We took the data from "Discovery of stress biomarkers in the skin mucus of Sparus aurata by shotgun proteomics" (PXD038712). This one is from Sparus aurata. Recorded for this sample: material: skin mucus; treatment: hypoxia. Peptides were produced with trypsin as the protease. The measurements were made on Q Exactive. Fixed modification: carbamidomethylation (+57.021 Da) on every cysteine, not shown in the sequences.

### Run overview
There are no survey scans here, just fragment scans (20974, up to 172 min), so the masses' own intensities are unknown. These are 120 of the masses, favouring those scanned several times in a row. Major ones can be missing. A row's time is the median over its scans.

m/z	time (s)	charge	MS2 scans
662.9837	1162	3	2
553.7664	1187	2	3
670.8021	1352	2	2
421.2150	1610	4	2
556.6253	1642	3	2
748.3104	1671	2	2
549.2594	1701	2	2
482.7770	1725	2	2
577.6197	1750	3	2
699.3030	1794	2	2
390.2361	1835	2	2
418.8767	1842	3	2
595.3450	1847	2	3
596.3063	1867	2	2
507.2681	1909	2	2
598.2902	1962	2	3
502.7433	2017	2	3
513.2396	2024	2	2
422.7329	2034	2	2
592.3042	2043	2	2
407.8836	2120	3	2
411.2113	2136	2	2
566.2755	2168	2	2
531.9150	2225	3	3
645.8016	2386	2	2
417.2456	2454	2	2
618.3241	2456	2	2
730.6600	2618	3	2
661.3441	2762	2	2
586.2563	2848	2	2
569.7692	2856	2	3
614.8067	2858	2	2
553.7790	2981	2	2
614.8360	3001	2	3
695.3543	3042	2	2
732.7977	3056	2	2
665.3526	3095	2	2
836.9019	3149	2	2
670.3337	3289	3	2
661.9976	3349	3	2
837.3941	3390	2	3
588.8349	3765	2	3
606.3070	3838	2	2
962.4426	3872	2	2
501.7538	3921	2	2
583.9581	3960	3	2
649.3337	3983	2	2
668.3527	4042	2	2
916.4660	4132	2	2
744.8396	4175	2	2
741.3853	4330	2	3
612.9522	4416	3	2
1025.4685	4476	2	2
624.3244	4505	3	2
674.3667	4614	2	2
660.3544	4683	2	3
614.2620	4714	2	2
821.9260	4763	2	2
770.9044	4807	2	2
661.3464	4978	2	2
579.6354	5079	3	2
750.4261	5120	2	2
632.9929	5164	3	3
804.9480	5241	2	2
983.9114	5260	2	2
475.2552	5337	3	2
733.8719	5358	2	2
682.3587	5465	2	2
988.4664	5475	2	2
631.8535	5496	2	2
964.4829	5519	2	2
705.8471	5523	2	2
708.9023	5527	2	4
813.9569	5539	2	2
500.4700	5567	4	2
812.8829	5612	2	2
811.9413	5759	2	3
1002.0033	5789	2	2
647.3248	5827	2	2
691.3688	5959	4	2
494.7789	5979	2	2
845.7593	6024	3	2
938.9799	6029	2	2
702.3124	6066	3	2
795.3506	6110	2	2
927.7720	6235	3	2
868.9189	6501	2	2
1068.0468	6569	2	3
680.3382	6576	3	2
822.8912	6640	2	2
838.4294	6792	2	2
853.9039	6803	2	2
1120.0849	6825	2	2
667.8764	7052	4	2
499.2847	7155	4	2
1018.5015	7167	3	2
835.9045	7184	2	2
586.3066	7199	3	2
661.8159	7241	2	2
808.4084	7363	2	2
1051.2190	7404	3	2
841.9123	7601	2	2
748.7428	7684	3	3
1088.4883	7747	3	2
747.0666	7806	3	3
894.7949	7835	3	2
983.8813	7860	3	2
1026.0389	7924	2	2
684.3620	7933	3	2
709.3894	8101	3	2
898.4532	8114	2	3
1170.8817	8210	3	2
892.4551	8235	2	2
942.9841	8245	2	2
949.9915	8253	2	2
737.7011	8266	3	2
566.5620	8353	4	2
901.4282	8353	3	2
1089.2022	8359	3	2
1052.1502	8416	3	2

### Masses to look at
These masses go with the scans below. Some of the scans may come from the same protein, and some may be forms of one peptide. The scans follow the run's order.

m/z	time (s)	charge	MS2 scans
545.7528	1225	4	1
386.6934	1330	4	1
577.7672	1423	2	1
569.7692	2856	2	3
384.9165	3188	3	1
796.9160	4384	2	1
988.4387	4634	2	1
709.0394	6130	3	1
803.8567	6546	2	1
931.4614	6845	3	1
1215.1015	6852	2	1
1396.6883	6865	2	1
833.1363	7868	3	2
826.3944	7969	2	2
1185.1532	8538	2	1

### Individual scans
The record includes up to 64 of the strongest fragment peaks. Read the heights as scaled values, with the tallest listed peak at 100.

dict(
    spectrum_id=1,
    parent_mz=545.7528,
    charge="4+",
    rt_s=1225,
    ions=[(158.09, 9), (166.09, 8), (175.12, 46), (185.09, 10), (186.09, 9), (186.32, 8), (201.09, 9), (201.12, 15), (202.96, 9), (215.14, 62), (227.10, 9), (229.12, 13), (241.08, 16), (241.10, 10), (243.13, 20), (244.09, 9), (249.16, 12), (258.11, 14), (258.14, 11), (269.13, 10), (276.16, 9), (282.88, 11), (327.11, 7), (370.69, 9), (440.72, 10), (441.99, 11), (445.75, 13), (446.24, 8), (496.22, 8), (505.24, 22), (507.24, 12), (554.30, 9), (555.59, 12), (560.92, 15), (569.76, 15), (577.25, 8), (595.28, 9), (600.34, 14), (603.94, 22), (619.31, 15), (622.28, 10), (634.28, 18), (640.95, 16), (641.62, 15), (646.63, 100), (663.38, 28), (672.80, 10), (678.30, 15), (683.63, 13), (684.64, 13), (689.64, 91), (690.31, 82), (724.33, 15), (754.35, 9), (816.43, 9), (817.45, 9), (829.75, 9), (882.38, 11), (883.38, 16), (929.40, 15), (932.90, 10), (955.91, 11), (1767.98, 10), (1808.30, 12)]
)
Top candidate: LEQEQREEEEREYQER (99%)
Assigned peaks: 646.63 [y_14^3+]; 689.64 [y_15^3+]; 215.14 [a_2]; 175.12 [y_1]; 505.24 [y_7^2+]; 603.94 [y_13^3+]; 243.13 [b_2]; 634.28 [y_9^2+]; 724.33 [y_5]; 569.76 [y_8^2+]; 560.92 [y_12^3+]; 258.11 [int EQ]; 440.72 [y_6^2+]; 595.28 [y_4]; 158.09 [y_1-NH3]

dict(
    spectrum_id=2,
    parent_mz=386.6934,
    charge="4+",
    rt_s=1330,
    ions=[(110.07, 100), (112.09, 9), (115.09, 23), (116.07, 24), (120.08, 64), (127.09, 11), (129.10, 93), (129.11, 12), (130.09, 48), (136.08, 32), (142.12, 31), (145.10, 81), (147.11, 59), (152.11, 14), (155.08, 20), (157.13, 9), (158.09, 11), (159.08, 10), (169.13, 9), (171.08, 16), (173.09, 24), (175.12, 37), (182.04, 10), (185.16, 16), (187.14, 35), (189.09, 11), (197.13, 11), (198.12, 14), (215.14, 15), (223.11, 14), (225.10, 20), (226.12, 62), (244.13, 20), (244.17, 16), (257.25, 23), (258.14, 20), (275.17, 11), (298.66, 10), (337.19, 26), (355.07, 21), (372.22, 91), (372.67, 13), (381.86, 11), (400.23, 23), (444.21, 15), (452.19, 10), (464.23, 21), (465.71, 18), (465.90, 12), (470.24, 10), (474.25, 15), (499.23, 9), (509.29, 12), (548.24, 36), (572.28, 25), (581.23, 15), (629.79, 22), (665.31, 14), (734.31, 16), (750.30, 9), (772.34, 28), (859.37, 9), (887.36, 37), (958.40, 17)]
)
Top candidate: LTADFREDSHPQK (99%)
Assigned peaks: 110.07 [imm H]; 129.10 [y_1-H2O]; 372.22 [y_3]; 120.08 [imm F]; 147.11 [y_1]; 130.09 [y_1-NH3]; 548.24 [int DFRE]; 187.14 [a_2]; 572.28 [y_9^2+]; 629.79 [y_10^2+]; 258.14 [y_2-NH3]; 215.14 [b_2]; 665.31 [y_11^2+]; 381.86 [y_9^3+]; 275.17 [y_2]; 197.13 [b_2-H2O]; 298.66 [y_5^2+]; 112.09 [imm R-NH3]

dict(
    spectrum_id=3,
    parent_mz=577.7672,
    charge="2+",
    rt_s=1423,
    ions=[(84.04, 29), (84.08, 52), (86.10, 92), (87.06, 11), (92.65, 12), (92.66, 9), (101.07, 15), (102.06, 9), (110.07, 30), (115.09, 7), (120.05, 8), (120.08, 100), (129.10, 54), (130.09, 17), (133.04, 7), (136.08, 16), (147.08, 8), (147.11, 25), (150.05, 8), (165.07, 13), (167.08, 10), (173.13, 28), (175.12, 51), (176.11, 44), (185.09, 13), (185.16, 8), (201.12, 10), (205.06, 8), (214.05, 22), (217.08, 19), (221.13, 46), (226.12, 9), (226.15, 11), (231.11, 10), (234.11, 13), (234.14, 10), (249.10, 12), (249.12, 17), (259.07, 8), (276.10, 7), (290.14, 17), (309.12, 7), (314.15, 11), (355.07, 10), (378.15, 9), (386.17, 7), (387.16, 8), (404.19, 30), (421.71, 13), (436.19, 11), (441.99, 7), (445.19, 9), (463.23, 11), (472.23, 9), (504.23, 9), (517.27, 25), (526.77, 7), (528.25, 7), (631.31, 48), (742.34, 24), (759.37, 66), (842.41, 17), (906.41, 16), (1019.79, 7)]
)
Top candidate: FTM[+15.9949]QNLNDR (99%)
Assigned peaks: 120.08 [imm F]; 86.10 [imm L/I]; 759.37 [y_6]; 175.12 [y_1]; 631.31 [y_5]; 221.13 [a_2]; 404.19 [y_3]; 84.04 [imm Q-NH3]; 517.27 [y_4]; 742.34 [y_6-NH3]; 842.41 [y_7-CH4SO]; 249.12 [b_2]; 290.14 [y_2]; 906.41 [y_7]; 101.07 [imm Q]; 87.06 [imm N]; 231.11 [b_2-H2O]; 445.19 [y_7-NH3^2+]; 378.15 [b_3-H2O]; 504.23 [y_8^2+]; 472.23 [y_8-CH4SO^2+]; 387.16 [y_3-NH3]; 276.10 [int M[+15.9949]Q]

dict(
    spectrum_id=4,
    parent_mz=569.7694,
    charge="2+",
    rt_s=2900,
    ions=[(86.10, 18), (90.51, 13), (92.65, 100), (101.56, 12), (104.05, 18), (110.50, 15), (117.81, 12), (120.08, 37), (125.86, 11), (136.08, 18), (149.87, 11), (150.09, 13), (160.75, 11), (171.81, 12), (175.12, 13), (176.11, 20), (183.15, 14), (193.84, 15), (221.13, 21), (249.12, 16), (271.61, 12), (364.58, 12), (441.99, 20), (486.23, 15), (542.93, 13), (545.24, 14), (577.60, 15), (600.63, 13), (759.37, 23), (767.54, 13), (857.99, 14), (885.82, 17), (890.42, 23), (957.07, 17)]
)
Against scan 3, the neutral mass is about 16.00 Da lighter. Recurring here: that scan's b_2, y_1 and y_6. Moved by the same mass: scan 3's y_7 to 890.42.
Top candidate: FTMQNLNDR (90%)
Assigned peaks: 120.08 [imm F]; 890.42 [y_7]; 759.37 [y_6]; 221.13 [a_2]; 86.10 [imm L/I]; 104.05 [imm M]; 249.12 [b_2]; 175.12 [y_1]

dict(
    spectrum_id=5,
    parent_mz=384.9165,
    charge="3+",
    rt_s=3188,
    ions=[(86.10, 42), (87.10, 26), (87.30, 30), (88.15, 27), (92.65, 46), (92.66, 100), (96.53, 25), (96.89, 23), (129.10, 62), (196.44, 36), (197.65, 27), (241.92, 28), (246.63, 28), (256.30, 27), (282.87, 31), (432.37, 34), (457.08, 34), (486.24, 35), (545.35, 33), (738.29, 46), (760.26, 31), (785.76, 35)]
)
Top candidate: KPNLQKLRR (60%)
Assigned peaks: 86.10 [imm L/I]

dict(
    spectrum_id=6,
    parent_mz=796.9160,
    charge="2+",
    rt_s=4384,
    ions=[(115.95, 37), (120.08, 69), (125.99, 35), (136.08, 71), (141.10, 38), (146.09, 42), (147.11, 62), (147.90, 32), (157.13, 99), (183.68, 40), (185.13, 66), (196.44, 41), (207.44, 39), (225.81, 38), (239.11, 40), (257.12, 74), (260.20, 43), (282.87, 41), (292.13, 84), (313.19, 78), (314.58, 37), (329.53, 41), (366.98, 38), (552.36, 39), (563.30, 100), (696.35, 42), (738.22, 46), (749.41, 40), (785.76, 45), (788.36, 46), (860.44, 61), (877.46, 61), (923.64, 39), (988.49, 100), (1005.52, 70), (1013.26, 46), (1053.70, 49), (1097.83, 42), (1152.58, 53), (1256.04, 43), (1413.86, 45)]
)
Top candidate: ALQQFQQSVSSELK (99%)
Assigned peaks: 563.30 [y_5]; 988.49 [y_9-NH3]; 157.13 [a_2]; 313.19 [b_3]; 257.12 [int QQ]; 1005.52 [y_9]; 120.08 [imm F]; 185.13 [b_2]; 147.11 [y_1]; 860.44 [y_8-NH3]; 877.46 [y_8]; 1152.58 [y_10]; 260.20 [y_2]; 749.41 [y_7]

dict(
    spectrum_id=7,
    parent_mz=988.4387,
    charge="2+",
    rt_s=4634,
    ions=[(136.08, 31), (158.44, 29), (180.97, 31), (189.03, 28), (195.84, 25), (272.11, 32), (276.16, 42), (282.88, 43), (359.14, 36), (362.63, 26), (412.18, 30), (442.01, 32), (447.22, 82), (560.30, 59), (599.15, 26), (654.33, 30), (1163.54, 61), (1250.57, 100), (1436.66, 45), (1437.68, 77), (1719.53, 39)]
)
Top candidate: ASMSYSVSGMDNSVIGNEK (90%)
Assigned peaks: 1250.57 [y_12]; 447.22 [y_4]; 1163.54 [y_11]; 560.30 [y_5]; 1436.66 [y_14]; 276.16 [y_2]; 359.14 [b_4-H2O]; 272.11 [b_3-H2O]; 136.08 [imm Y]

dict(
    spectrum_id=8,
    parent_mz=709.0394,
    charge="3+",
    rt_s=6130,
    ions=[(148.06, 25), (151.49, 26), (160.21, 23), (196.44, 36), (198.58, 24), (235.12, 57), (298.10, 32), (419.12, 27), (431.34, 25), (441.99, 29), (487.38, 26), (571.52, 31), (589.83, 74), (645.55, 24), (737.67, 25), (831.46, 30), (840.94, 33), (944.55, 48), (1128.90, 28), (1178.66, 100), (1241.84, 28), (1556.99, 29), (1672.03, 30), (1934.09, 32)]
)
Top candidate: EADLQQYVPHLQSNTILR (60%)
Assigned peaks: 1178.66 [y_10]; 589.83 [y_10^2+]; 944.55 [y_8]; 298.10 [b_3-H2O]; 831.46 [y_7]

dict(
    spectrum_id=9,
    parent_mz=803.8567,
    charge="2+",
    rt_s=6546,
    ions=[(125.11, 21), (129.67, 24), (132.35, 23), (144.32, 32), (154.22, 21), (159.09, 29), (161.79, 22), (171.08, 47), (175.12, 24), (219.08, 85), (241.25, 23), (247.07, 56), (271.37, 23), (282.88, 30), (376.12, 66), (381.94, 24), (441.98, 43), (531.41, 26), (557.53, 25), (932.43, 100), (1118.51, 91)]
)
Top candidate: DMELWELQEEER (90%)
Assigned peaks: 932.43 [y_7]; 1118.51 [y_8]; 219.08 [a_2]; 376.12 [b_3]; 247.07 [b_2]; 159.09 [imm W]; 175.12 [y_1]

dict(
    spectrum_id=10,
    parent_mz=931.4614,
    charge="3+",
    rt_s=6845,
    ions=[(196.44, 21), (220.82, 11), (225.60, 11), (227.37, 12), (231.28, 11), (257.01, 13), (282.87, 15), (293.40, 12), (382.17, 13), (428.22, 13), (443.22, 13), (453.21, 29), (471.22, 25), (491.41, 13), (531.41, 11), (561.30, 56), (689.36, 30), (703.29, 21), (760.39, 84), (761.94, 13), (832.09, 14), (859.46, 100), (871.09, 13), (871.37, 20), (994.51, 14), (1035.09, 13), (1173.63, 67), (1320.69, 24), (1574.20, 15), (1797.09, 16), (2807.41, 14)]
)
Top candidate: AASTSAPAPASTSSGDLFSNIVAQGETVR (60%)
Assigned peaks: 859.46 [y_8]; 760.39 [y_7]; 1173.63 [y_11]; 561.30 [y_5]; 689.36 [y_6]; 471.22 [b_6-H2O]; 1320.69 [y_12]

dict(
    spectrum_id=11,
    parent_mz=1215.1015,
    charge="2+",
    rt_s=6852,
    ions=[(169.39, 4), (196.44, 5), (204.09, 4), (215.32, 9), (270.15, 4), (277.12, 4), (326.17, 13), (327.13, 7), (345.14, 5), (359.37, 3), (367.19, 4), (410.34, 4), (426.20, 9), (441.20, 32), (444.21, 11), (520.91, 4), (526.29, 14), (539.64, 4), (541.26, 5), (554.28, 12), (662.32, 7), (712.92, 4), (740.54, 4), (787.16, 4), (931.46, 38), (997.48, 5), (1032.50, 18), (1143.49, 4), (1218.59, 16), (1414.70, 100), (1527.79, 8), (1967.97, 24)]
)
Top candidate: TSSSVPLDDIPVWTPTAGGSGQTR (90%)
Assigned peaks: 1414.70 [y_14]; 931.46 [y_10]; 441.20 [int PLDD]; 1967.97 [y_19]; 1032.50 [y_11]; 1218.59 [y_12]; 326.17 [int PLD]; 554.28 [int PLDDI]; 444.21 [b_5-H2O]; 1527.79 [y_15]; 662.32 [y_7]; 997.48 [b_10-H2O]; 345.14 [b_4-H2O]; 541.26 [b_6-H2O]; 270.15 [int PTA]

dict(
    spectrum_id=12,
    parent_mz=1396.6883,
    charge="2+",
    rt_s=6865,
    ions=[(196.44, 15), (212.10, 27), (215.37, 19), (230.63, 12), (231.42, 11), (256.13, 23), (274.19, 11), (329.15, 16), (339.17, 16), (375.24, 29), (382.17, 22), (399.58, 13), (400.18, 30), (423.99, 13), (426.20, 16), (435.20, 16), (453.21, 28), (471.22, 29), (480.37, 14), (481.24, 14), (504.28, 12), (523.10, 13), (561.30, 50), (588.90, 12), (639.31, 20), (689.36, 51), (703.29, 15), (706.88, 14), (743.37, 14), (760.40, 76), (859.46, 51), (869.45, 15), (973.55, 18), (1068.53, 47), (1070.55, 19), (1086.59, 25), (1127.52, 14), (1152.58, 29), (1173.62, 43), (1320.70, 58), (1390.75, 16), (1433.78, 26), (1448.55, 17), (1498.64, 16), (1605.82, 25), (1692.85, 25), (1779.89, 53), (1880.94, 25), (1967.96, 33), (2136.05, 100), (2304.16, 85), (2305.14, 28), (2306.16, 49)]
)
Top candidate: AASTSAPAPASTSSGDLFSNIVAQGETVR (99%)
Assigned peaks: 2136.05 [y_21]; 2304.16 [y_23]; 760.40 [y_7]; 1320.70 [y_12]; 1779.89 [y_17]; 859.46 [y_8]; 689.36 [y_6]; 561.30 [y_5]; 1068.53 [y_21^2+]; 1173.62 [y_11]; 1967.96 [y_19]; 400.18 [b_5-H2O]; 471.22 [b_6-H2O]; 1152.58 [y_23^2+]; 375.24 [y_3]; 212.10 [b_3-H2O]; 1433.78 [y_13]; 1880.94 [y_18]; 1692.85 [y_16]; 1086.59 [y_10]; 1605.82 [y_15]; 256.13 [int SAP]; 639.31 [b_8-H2O]; 743.37 [y_7-NH3]; 504.28 [y_4]; 274.19 [y_2]

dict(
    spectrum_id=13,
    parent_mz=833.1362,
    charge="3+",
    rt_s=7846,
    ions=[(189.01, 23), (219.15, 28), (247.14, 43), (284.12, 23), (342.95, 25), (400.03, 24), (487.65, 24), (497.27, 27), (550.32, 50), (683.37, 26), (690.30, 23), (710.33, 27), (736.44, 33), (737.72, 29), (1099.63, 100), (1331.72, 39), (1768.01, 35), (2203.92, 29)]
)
Top candidate: LGPSTQVVLLSATMPADVLEVTKK (60%)
Assigned peaks: 1099.63 [y_10]; 550.32 [y_10^2+]; 1331.72 [y_12]; 683.37 [b_7]; 284.12 [int PAD]

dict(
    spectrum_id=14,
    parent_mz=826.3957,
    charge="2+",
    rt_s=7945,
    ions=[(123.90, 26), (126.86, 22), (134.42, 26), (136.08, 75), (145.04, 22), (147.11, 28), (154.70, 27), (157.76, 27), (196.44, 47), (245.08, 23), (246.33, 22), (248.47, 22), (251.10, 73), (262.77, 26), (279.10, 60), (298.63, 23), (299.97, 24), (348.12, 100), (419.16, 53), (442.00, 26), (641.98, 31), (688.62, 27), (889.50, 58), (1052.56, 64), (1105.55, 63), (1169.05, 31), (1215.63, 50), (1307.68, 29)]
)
Top candidate: DYSAYYATIADITGK (90%)
Assigned peaks: 348.12 [b_3-H2O]; 136.08 [imm Y]; 251.10 [a_2]; 1052.56 [y_10]; 279.10 [b_2]; 889.50 [y_9]; 419.16 [b_4-H2O]; 1215.63 [y_11]; 147.11 [y_1]

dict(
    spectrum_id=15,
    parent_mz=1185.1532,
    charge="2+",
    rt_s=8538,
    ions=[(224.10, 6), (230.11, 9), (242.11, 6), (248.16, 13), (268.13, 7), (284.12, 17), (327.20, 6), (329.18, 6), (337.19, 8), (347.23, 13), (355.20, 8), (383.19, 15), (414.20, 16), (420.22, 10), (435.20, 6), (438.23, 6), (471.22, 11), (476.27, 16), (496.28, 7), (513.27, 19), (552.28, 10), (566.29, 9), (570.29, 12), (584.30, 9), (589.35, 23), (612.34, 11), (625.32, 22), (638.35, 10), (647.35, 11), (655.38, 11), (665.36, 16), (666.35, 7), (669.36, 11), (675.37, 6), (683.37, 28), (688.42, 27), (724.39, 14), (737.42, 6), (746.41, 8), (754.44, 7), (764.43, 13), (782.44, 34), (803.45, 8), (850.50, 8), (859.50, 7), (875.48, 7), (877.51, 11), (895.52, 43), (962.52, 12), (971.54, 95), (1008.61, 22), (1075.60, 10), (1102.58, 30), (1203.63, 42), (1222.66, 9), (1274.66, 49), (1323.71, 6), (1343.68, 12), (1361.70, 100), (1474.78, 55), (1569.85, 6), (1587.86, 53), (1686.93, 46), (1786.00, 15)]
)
Top candidate: LGPSTQVVLLSATMPADVLEVTK (99%)
Assigned peaks: 1361.70 [y_13]; 971.54 [y_9]; 1474.78 [y_14]; 1587.86 [y_15]; 1274.66 [y_12]; 1686.93 [y_16]; 895.52 [b_9]; 1203.63 [y_11]; 782.44 [b_8]; 1102.58 [y_10]; 683.37 [b_7]; 688.42 [y_6]; 589.35 [y_5]; 625.32 [int PADVLE]; 1008.61 [b_10]; 513.27 [int PSTQV]; 284.12 [int PAD]; 476.27 [y_4]; 414.20 [int PSTQ]; 665.36 [b_7-H2O]; 1786.00 [y_17]; 383.19 [int PADV]; 764.43 [b_8-H2O]; 347.23 [y_3]; 248.16 [y_2]; 1343.68 [y_13-H2O]; 612.34 [int PSTQVV]; 655.38 [a_7]; 877.51 [b_9-H2O]; 584.30 [b_6]; 566.29 [b_6-H2O]; 230.11 [int TQ]; 337.19 [b_4-H2O]; 355.20 [b_4]; 803.45 [y_7]; 496.28 [int PADVL]; 754.44 [a_8]; 1569.85 [y_15-H2O]; 224.10 [int GPS-H2O]; 329.18 [int TQV]; 242.11 [int GPS]; 438.23 [b_5-H2O]; 327.20 [a_4]
Further peaks fit a co-eluting peptide: IAELQTQLTEDEPMDTDQSSTFLSSIQSEIAK (3+, m/z 1185.90): 675.37 [y_6]; 875.48 [y_8]; 962.52 [y_9]; 1075.60 [y_10]; 1222.66 [y_11]; 1323.71 [y_12]

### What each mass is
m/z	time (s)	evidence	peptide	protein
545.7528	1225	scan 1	LEQEQREEEEREYQER	EIF3A
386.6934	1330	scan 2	LTADFREDSHPQK	GOT1
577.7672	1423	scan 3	FTM[+15.9949]QNLNDR	Keratin, type I cytoskeletal 13-like (A0A671WD09) (or a close relative)
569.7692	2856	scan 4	FTMQNLNDR	Keratin, type I cytoskeletal 13-like (A0A671WD09) (or a close relative)
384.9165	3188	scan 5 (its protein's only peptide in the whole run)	KPNLQKLRR (uncertain)	Acylphosphatase-1-like (A0A671U796), if the peptide is right (rests on one peptide)
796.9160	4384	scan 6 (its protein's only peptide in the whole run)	ALQQFQQSVSSELK	ESRP2 (rests on one peptide)
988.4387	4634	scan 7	ASMSYSVSGMDNSVIGNEK	Keratin, type I cytoskeletal 13-like (A0A671WD09) (or a close relative)
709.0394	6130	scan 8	EADLQQYVPHLQSNTILR (uncertain)	EIF3A, if the peptide is right
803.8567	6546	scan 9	DMELWELQEEER	EIF3A
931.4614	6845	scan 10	AASTSAPAPASTSSGDLFSNIVAQGETVR (uncertain)	EPRS1, if the peptide is right
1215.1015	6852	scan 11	TSSSVPLDDIPVWTPTAGGSGQTR	MACROD1
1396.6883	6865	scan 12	AASTSAPAPASTSSGDLFSNIVAQGETVR	EPRS1
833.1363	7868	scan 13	LGPSTQVVLLSATMPADVLEVTKK (uncertain)	RNA helicase (A0A671XKQ0), if the peptide is right
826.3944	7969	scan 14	DYSAYYATIADITGK	Keratin, type I cytoskeletal 13-like (A0A671WD09) (or a close relative)
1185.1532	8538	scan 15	LGPSTQVVLLSATMPADVLEVTK	RNA helicase (A0A671XKQ0)

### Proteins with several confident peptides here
- Scans 1 and 9: 2 peptides of Eukaryotic translation initiation factor 3 subunit A (EIF3A, A0A671XTV4). These scans cover residues 721-732 and 832-847 of its 1231 residues. Scan 8 may belong here too.
- Scans 3, 4, 7 and 14: 3 peptides of Keratin, type I cytoskeletal 13-like (LOC115575999, A0A671WD09). These scans cover residues 69-96 and 132-146 of its 444 residues.